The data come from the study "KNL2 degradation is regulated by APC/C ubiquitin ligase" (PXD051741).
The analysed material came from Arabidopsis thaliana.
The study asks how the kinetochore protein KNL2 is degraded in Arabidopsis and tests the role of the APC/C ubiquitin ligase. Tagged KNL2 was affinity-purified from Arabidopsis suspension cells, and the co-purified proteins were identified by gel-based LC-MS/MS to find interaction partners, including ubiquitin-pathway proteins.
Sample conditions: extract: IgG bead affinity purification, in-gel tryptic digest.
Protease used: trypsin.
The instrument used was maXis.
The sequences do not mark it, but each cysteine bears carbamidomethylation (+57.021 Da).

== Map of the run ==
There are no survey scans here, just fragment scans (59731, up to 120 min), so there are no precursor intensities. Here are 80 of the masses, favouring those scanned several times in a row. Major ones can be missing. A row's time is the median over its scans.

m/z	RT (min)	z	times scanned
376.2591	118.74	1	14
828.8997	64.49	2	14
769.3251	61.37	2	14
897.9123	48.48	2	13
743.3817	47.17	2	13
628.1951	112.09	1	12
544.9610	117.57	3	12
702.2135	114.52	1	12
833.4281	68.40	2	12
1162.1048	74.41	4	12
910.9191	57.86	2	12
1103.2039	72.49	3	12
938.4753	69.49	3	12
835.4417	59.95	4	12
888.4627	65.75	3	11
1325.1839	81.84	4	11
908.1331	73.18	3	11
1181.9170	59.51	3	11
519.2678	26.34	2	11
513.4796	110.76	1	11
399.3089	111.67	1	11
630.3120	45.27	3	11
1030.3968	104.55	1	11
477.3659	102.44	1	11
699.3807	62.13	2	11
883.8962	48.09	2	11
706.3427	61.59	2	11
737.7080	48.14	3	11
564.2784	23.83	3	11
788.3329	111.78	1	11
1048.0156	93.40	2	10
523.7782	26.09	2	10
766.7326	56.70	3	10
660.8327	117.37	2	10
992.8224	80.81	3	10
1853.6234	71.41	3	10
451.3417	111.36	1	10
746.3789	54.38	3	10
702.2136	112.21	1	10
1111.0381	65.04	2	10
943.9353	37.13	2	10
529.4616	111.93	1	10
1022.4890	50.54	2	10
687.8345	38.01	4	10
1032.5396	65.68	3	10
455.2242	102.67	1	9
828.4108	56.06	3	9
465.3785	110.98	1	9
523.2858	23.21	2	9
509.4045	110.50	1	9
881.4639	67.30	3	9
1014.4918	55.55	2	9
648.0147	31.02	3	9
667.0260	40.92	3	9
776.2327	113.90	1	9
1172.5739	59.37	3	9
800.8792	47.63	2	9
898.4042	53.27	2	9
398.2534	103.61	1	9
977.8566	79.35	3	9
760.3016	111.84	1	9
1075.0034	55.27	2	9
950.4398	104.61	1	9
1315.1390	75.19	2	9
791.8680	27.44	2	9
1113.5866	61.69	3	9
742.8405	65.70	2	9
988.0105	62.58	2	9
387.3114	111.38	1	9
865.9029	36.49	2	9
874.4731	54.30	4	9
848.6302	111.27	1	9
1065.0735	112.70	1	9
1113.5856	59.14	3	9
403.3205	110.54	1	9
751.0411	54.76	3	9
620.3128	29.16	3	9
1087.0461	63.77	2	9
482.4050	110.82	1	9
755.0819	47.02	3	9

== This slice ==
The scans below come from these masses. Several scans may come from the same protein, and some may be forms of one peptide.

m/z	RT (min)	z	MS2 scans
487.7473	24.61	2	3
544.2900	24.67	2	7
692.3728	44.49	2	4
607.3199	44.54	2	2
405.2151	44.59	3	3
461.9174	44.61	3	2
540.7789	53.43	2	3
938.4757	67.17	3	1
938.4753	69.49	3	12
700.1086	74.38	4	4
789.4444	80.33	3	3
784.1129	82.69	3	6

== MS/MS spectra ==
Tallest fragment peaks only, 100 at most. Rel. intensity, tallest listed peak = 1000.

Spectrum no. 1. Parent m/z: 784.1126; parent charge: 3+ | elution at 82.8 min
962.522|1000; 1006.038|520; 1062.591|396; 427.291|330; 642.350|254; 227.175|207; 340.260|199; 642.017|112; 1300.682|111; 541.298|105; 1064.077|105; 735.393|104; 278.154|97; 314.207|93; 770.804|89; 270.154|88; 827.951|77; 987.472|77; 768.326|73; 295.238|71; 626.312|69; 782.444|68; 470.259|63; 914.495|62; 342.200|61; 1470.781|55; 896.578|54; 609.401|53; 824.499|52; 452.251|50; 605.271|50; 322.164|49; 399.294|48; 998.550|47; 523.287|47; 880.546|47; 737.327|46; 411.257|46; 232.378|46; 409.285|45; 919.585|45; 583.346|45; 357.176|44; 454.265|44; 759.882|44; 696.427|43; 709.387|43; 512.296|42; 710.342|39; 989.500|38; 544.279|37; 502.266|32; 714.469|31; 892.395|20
Marked peaks: y18++ = 962.522, y19++ = 1006.038, y20++ = 1062.591, b4 = 427.291, b2 = 227.175, b3 = 340.260, y11 = 1300.682, y2 = 278.154, int LLS = 314.207, y15++ = 827.951, y8 = 987.472, y13 = 1470.781, a4 = 399.294, b9 = 880.546, y6 = 737.327, int LLSP = 411.257, b4-H2O = 409.285, int SPTA = 357.176, int PTALA = 454.265, b7 = 696.427
Suggested sequence: LLLSPTALAGIVTLLHACLDMK (prob. 0.90)
Source protein: 26S proteasome non-ATPase regulatory subunit 2 homolog B (RPN1B, Q6XJG8)

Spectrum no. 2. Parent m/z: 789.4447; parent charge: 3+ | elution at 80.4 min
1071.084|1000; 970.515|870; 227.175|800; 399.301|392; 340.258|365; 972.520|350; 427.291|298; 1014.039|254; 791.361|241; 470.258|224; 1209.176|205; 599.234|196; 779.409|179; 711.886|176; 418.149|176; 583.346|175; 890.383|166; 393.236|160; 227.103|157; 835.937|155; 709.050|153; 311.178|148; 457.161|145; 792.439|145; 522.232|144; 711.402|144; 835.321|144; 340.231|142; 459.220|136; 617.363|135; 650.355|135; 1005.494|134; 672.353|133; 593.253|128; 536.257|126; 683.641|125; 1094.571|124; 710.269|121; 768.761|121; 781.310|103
Against scan 1, the neutral mass is about 16.00 Da heavier. Shared peaks include that scan's b2, b3 and b4. Shifted by that mass, divided by the ion's charge: that scan's y18++ to 970.515, y19++ to 1014.039.
Marked peaks: y18++ = 970.515, b2 = 227.175, b3 = 340.258, b4 = 427.291, y19++ = 1014.039, y14++ = 779.409, y7 = 890.383
Suggested sequence: LLLSPTALAGIVTLLHACLDM(+15.99)K (prob. 0.90)
Source protein: 26S proteasome non-ATPase regulatory subunit 2 homolog B (RPN1B, Q6XJG8)

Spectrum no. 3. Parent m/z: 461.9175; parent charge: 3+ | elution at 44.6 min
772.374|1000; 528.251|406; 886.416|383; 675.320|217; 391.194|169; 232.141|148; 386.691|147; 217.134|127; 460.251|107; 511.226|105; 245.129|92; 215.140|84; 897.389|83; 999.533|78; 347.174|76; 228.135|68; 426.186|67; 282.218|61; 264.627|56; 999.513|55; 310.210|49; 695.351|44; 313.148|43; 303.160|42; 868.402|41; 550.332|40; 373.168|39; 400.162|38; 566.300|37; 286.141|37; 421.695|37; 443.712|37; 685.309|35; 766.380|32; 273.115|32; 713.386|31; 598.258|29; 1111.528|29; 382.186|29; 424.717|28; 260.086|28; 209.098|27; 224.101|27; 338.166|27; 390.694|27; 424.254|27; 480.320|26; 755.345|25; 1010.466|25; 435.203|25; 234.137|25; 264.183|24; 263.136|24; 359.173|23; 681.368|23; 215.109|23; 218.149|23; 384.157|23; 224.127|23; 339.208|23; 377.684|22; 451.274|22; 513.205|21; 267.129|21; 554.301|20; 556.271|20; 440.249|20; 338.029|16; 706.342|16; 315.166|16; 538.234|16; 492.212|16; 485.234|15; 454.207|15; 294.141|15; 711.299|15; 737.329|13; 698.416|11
Marked peaks: y6 = 772.374, y4 = 528.251, y7 = 886.416, y5 = 675.320, y3 = 391.194, y6++ = 386.691, int PF-CO = 217.134, y4-NH3 = 511.226, int PF = 245.129, int LT = 215.140, int LN = 228.135, y4++ = 264.627, y7-H2O = 868.402, y7++ = 443.712, int PFHSE = 598.258, int PFH = 382.186, y5++ = 338.166, b5-H2O = 480.320, y6-NH3 = 755.345, y7-NH3++ = 435.203, int NPF = 359.173, y6-H2O++ = 377.684
Suggested sequence: GLLTLNPFHSER (prob. 0.99)
Source protein: 26S proteasome non-ATPase regulatory subunit 2 homolog B (RPN1B, Q6XJG8)

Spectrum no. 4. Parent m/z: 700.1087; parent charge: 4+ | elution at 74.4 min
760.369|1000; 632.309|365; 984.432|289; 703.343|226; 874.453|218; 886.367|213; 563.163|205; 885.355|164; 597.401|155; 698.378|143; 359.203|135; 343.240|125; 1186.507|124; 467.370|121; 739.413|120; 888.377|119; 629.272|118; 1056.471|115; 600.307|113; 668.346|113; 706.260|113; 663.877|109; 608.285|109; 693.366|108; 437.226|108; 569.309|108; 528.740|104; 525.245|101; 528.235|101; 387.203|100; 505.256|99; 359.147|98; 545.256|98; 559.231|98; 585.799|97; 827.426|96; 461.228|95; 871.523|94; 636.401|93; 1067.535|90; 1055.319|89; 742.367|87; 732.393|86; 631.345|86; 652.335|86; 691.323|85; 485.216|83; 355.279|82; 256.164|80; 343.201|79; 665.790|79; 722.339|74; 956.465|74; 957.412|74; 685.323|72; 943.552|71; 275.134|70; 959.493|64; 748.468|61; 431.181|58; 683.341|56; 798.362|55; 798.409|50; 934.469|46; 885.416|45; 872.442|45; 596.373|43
Marked peaks: y8 = 760.369, y6 = 632.309, b9 = 984.432, y7 = 703.343, b8 = 885.355, b11 = 1186.507, b12++ = 629.272, y9++ = 437.226, b10++ isotope = 528.740, b10++ = 528.235, int MAAI = 387.203, int AAI = 256.164
Suggested sequence: LSHDTDSEVAMAAIISLGLIGAGTNNAR (prob. 0.90)
Source protein: 26S proteasome non-ATPase regulatory subunit 2 homolog B (RPN1B, Q6XJG8)

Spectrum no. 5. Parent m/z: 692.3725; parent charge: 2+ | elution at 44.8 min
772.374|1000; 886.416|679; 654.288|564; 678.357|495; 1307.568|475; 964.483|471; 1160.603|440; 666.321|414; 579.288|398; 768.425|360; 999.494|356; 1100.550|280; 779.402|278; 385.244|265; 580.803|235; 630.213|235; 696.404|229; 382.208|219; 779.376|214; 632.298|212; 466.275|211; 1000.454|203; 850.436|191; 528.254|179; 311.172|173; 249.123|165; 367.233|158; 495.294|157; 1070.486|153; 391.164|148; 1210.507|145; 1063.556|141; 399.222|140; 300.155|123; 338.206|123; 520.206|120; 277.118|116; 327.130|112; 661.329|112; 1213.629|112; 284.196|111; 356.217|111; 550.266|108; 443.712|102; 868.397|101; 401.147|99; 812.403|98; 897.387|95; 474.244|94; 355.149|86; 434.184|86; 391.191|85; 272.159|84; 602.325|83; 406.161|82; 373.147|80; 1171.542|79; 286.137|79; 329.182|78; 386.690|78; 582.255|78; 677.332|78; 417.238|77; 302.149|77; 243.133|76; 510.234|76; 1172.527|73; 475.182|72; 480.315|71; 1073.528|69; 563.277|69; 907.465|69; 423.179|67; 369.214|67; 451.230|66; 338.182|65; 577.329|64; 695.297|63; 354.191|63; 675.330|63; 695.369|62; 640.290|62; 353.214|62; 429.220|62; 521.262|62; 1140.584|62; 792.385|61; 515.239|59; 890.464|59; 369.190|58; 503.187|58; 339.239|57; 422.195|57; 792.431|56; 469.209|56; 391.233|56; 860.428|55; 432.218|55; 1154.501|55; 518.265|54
The same neutral mass as scan 3, in a different charge state and at about the same time. Shared peaks include scan 3's y3, y4, y6, y6++, y7 and y7++.
Marked peaks: y6 = 772.374, y7 = 886.416, y8 = 999.494, y9 = 1100.550, b4 = 385.244, y4 = 528.254, int TLN-H2O = 311.172, b4-H2O = 367.233, b10-NH3 = 1063.556, y10 = 1213.629, b3 = 284.196, y7++ = 443.712, y7-H2O = 868.397, y3 = 391.191, int TLN = 329.182, y6++ = 386.690, y4-H2O = 510.234, b5-H2O = 480.315
Suggested sequence: GLLTLNPFHSER (prob. 0.99)
Source protein: 26S proteasome non-ATPase regulatory subunit 2 homolog B (RPN1B, Q6XJG8)

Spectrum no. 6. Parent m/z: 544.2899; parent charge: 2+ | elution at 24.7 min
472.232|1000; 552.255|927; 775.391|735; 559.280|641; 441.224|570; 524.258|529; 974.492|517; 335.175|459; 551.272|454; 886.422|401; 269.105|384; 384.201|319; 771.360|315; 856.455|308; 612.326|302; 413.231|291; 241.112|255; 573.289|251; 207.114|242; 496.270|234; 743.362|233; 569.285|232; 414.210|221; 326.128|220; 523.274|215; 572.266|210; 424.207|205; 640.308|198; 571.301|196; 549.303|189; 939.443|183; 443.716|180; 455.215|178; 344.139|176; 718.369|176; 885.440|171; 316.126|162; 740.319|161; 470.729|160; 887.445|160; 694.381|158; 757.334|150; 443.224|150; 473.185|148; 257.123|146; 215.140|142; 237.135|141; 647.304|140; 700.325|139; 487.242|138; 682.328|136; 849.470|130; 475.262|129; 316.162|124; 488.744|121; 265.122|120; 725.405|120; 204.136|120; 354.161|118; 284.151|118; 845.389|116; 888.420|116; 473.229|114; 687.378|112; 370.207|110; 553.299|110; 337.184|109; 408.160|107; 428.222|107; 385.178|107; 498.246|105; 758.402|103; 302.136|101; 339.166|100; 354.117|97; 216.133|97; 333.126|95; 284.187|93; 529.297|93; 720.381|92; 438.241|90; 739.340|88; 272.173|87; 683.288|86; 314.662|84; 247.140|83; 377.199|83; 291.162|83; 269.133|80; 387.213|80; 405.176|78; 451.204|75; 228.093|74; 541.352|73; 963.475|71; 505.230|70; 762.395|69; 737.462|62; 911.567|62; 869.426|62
Marked peaks: y4 = 472.232, y7 = 775.391, int GFVH = 441.224, y9 = 974.492, y3 = 335.175, y8-NH3 = 886.422, int FVH = 384.201, int HMG = 326.128, y5 = 571.301, y8-NH3++ = 443.716, y6 = 718.369, int AQG = 257.123, y2 = 204.136, b4 = 370.207
Suggested sequence: IAQGFVHMGK (prob. 0.99)
Source protein: 26S proteasome non-ATPase regulatory subunit 2 homolog B (RPN1B, Q6XJG8)

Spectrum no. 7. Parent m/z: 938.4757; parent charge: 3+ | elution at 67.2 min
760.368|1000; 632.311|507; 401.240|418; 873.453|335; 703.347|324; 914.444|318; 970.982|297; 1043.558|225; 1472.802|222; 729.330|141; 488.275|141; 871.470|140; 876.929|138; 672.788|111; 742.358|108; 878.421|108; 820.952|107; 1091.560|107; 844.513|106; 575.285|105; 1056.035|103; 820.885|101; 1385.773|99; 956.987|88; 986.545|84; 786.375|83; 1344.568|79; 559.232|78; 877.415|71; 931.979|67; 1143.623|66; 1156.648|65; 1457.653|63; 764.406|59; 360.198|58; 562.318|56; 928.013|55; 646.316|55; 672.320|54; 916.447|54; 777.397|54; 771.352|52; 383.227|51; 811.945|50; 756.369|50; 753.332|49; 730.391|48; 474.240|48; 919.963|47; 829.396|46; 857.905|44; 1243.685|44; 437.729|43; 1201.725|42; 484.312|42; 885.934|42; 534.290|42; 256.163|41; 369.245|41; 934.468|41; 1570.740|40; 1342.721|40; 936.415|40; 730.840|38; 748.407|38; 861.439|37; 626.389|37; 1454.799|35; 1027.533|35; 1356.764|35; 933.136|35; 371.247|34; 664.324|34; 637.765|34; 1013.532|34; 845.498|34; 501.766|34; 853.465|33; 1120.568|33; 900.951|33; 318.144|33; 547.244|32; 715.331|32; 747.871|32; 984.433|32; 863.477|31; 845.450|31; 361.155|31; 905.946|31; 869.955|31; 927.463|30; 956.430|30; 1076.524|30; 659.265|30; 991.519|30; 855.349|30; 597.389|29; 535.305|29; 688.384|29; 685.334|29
Marked peaks: y8 = 760.368, y6 = 632.311, y9 = 873.453, y7 = 703.347, b18++ = 914.444, b19++ = 970.982, y11 = 1043.558, b14++ = 729.330, y18-NH3++ = 871.470, b17-H2O++ = 876.929, b13++ = 672.788, y8-H2O = 742.358, b22++ = 1091.560, y5 = 575.285, b21++ = 1056.035, y10 = 986.545, b13 = 1344.568, y12 = 1156.648, b14 = 1457.653, y3 = 360.198, y4 = 474.240, b16++ = 829.396, y13 = 1243.685, b17++ = 885.934, b15 = 1570.740, b20++ = 1027.533, y14 = 1356.764, b9 = 984.433, int AMSA = 361.155, a9 = 956.430, y7-H2O = 685.334
Suggested sequence: LSHDTDSEVAMSAIISLGLIGAGTNNAR (prob. 0.55); alternatively LSHDTDSEVAM(+15.99)AAIISLGLIGAGTNNAR (prob. 0.35)
Source protein: 26S proteasome non-ATPase regulatory subunit 2 homolog A (RPN1A, Q9SIV2), if the peptide is right

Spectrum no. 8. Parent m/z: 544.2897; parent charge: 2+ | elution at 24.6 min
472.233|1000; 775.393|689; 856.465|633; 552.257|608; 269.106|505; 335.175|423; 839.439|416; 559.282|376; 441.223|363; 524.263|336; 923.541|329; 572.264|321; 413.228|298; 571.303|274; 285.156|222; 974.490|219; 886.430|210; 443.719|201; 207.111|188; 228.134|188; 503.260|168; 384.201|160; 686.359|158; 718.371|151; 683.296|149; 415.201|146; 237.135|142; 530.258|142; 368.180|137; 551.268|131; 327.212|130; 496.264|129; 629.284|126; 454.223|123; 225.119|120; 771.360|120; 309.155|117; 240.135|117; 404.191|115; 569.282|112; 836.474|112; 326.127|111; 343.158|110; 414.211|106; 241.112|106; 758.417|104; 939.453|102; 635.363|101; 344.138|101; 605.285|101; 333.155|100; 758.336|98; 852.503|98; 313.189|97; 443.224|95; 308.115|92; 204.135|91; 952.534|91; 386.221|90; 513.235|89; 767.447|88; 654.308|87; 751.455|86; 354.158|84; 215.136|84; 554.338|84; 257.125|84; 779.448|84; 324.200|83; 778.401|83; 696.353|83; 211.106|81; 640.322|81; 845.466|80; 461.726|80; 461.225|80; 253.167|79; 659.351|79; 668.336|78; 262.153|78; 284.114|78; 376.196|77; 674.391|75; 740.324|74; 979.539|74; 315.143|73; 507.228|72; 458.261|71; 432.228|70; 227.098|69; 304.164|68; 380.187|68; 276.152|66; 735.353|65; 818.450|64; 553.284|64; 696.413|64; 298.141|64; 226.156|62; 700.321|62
The same precursor as scan 6 and at about the same time. Recurring here: that scan's y2, y3, y4, y5, y6, y7 and y9.
Marked peaks: y4 = 472.233, y7 = 775.393, y3 = 335.175, int GFVH = 441.223, y5 = 571.303, y9 = 974.490, y8-NH3 = 886.430, y8-NH3++ = 443.719, int FVH = 384.201, y6 = 718.371, y4-H2O = 454.223, int AQGF = 404.191, int HMG = 326.127, int QGF = 333.155, b3 = 313.189, y2 = 204.135, int AQG = 257.125, int QGFV = 432.228, int GFV = 304.164
Suggested sequence: IAQGFVHMGK (prob. 0.99)
Source protein: 26S proteasome non-ATPase regulatory subunit 2 homolog B (RPN1B, Q6XJG8)

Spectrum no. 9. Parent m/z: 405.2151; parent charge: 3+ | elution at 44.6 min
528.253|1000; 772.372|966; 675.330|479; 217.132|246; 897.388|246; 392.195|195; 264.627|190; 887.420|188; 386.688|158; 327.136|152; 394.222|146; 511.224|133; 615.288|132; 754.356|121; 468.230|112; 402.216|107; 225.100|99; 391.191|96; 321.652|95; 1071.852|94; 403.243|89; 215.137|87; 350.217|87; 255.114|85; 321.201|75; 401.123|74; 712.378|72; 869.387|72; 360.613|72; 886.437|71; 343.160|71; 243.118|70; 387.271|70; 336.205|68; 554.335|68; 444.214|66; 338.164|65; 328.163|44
Relative to scan 5, this peptide measures about 170.11 Da lighter. Recurring here: scan 5's y3, y4, y6 and y6++. Shifted by that mass: that scan's b4 to 215.137 (b2 here).
Marked peaks: y4 = 528.253, y6 = 772.372, y5 = 675.330, y4++ = 264.627, y6++ = 386.688, y4-NH3 = 511.224, y6-H2O = 754.356, y3 = 391.191, b2 = 215.137, y7-NH3 = 869.387, y5++ = 338.164
Suggested sequence: LTLNPFHSER (prob. 0.99)
Source protein: 26S proteasome non-ATPase regulatory subunit 2 homolog B (RPN1B, Q6XJG8)

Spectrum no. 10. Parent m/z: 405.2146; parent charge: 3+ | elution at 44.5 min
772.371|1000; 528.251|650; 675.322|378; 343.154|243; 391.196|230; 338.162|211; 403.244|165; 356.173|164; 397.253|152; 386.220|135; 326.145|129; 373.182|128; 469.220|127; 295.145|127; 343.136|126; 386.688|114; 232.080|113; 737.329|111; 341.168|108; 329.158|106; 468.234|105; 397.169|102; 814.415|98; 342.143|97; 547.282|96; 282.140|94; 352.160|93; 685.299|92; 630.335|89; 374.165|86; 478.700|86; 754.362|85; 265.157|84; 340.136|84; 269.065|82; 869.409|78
Same precursor as scan 9 and at about the same time. Shared peaks include scan 9's y3, y4, y5, y5++, y6 and y6++.
Marked peaks: y6 = 772.371, y4 = 528.251, y5 = 675.322, y3 = 391.196, y5++ = 338.162, y3-H2O = 373.182, int PFHS = 469.220, y6++ = 386.688, y5-H2O++ = 329.158, y3-NH3 = 374.165, y6-H2O = 754.362
Suggested sequence: LTLNPFHSER (prob. 0.80)
Source protein: 26S proteasome non-ATPase regulatory subunit 2 homolog B (RPN1B, Q6XJG8), if the peptide is right

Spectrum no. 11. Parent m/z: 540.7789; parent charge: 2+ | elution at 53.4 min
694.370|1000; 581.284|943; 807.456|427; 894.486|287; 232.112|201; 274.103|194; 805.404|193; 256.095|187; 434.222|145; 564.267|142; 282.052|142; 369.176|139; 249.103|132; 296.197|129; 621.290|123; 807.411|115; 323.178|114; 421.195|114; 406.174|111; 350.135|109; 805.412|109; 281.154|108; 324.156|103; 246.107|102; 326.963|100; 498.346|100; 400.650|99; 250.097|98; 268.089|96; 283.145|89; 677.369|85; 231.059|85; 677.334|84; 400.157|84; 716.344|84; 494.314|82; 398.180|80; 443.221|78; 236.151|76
Marked peaks: y5 = 694.370, y4 = 581.284, y6 = 807.456, y7 = 894.486, b3 = 274.103, b3-H2O = 256.095, y3 = 434.222, b4-H2O = 369.176, a3 = 246.107
Suggested sequence: DASLLFCVR (prob. 0.99)
Source protein: 26S proteasome non-ATPase regulatory subunit 2 homolog B (RPN1B, Q6XJG8)

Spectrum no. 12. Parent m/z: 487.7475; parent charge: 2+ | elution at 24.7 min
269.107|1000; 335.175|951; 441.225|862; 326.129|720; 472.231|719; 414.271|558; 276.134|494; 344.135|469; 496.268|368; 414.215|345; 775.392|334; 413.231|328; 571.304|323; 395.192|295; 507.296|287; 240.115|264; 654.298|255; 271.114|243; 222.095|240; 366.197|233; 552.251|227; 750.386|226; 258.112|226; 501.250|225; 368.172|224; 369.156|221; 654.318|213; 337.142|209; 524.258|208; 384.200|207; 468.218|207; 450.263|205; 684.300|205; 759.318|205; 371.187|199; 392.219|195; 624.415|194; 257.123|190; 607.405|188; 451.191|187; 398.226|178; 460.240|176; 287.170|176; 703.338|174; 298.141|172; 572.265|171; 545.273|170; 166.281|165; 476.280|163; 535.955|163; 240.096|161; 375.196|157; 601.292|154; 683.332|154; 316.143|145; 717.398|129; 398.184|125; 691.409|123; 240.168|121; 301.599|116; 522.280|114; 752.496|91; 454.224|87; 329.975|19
Against scan 8, the neutral mass is about 113.08 Da lighter. Shared peaks include that scan's y3, y4, y5 and y7.
Marked peaks: y3 = 335.175, y4 = 472.231, y7 = 775.392, y5 = 571.304, b3 = 257.123, b3-NH3 = 240.096, y4-H2O = 454.224
Suggested sequence: AQGFVHMGK (prob. 0.98)
Source protein: 26S proteasome non-ATPase regulatory subunit 2 homolog B (RPN1B, Q6XJG8)

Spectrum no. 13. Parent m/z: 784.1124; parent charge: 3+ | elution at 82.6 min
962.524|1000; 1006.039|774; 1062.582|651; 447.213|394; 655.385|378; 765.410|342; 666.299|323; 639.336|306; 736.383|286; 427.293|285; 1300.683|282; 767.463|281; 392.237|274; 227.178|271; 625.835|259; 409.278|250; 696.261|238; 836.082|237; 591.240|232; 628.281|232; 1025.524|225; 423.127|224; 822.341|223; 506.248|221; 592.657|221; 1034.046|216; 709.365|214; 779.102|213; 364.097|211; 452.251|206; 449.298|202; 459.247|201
The same precursor as scan 1 and at about the same time. Shared peaks include that scan's b2, b4, y11, y18++, y19++ and y20++.
Marked peaks: y18++ = 962.524, y19++ = 1006.039, y20++ = 1062.582, y5 = 666.299, b4 = 427.293, y11 = 1300.683, b2 = 227.178, b4-H2O = 409.278
Suggested sequence: LLLSPTALAGIVTLLHACLDMK (prob. 0.60)
Source protein: 26S proteasome non-ATPase regulatory subunit 2 homolog B (RPN1B, Q6XJG8), if the peptide is right

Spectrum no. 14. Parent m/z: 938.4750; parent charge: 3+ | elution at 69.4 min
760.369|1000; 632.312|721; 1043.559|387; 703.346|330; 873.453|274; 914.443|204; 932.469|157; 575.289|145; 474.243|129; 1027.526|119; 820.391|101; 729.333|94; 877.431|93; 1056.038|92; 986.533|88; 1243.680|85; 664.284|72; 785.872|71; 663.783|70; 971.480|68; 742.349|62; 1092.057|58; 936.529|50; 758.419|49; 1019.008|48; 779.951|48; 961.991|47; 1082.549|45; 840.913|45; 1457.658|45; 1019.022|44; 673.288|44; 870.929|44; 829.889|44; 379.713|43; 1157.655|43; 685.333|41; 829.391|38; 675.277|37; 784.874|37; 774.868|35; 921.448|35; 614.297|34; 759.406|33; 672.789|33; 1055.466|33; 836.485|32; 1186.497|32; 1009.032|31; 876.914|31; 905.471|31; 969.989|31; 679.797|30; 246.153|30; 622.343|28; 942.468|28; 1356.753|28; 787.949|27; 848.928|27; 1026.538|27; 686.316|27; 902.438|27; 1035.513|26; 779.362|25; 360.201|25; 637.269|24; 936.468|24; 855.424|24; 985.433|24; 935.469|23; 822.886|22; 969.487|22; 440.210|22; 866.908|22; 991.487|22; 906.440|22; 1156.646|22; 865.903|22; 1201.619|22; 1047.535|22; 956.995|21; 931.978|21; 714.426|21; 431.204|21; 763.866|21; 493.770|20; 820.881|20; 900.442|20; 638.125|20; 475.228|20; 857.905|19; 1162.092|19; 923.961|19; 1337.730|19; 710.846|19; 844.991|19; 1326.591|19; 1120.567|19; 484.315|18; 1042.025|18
Marked peaks: nothing assigned
Suggested sequence: no peptide assigned

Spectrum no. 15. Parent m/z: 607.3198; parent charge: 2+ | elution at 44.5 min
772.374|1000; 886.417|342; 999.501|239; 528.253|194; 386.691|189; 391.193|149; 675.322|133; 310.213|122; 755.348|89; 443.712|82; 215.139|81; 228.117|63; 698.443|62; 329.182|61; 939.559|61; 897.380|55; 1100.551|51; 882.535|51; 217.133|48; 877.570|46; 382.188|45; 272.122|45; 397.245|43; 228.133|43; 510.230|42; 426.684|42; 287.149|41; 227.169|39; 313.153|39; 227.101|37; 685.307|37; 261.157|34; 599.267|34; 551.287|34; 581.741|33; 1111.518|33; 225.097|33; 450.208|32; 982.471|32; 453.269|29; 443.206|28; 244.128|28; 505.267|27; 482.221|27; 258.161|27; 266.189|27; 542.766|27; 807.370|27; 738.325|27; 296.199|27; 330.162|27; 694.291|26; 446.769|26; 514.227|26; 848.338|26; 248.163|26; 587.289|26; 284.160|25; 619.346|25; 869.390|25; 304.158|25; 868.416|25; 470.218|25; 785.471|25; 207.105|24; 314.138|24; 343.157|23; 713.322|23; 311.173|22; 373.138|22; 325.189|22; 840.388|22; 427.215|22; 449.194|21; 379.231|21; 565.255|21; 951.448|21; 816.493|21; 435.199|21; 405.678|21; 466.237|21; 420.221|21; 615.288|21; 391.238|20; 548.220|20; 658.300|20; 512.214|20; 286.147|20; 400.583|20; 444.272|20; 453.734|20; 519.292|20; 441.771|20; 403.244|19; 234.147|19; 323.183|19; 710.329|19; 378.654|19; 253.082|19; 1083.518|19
The same neutral mass as scan 9, in a different charge state and at about the same time. Recurring here: that scan's b2, y3, y4, y5, y6 and y6++.
Marked peaks: y6 = 772.374, y7 = 886.417, y8 = 999.501, y4 = 528.253, y6++ = 386.691, y3 = 391.193, y5 = 675.322, b3-H2O = 310.213, y6-NH3 = 755.348, y7++ = 443.712, b2 = 215.139, int TLN = 329.182, y9 = 1100.551, int PFH = 382.188, int LN = 228.133, int HS = 225.097, y8-NH3 = 982.471, y7-NH3 = 869.390, y2 = 304.158, int TLN-H2O = 311.173, int LNP = 325.189, y7-NH3++ = 435.199, y5-NH3 = 658.300, y9-NH3 = 1083.518
Suggested sequence: LTLNPFHSER (prob. 0.99)
Source protein: 26S proteasome non-ATPase regulatory subunit 2 homolog B (RPN1B, Q6XJG8)

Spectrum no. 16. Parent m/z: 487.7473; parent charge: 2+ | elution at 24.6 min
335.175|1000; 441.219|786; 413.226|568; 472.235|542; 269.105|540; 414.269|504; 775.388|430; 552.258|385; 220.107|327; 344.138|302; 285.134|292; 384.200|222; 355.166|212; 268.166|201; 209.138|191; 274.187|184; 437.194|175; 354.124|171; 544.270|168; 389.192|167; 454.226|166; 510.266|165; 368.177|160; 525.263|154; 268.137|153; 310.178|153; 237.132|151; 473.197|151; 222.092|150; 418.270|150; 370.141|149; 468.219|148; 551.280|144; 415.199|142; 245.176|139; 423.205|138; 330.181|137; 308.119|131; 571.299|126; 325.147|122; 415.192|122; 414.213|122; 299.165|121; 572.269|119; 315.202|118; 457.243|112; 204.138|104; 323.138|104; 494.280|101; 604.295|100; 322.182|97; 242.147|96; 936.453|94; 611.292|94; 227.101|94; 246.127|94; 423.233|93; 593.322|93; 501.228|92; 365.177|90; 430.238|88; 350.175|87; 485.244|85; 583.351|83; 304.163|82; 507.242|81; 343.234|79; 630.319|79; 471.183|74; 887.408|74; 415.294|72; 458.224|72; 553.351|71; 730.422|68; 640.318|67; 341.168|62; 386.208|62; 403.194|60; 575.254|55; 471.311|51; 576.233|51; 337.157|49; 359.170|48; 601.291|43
The same precursor as scan 12 and at about the same time. Shared peaks include that scan's y3, y4, y5 and y7.
Marked peaks: y3 = 335.175, y4 = 472.235, y7 = 775.388, y4-H2O = 454.226, y5 = 571.299, y2 = 204.138, b5-H2O = 485.244, b6 = 640.318
Suggested sequence: AQGFVHMGK (prob. 0.98)
Source protein: 26S proteasome non-ATPase regulatory subunit 2 homolog B (RPN1B, Q6XJG8)

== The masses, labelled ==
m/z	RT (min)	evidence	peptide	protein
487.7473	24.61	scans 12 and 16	AQGFVHMGK	RPN1B
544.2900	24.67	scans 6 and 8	IAQGFVHMGK	RPN1B
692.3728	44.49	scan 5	GLLTLNPFHSER	RPN1B
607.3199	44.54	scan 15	LTLNPFHSER	RPN1B
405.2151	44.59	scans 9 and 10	LTLNPFHSER	RPN1B
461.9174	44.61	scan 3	GLLTLNPFHSER	RPN1B
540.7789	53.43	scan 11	DASLLFCVR	RPN1B
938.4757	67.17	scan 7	LSHDTDSEVAMSAIISLGLIGAGTNNAR (uncertain)	RPN1A, if the peptide is right
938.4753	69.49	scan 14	unknown	-
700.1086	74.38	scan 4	LSHDTDSEVAMAAIISLGLIGAGTNNAR	RPN1B
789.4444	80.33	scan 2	LLLSPTALAGIVTLLHACLDM(+15.99)K	RPN1B
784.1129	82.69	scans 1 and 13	LLLSPTALAGIVTLLHACLDMK	RPN1B

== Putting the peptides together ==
- Scans 1, 2, 3, 4, 5, 6, 8, 9, 11, 12, 15 and 16: 7 peptides of 26S proteasome non-ATPase regulatory subunit 2 homolog B (RPN1B, Q6XJG8). These scans cover residues 695-722 and 737-789 of its 891 residues. Scans 10 and 13 may belong here too.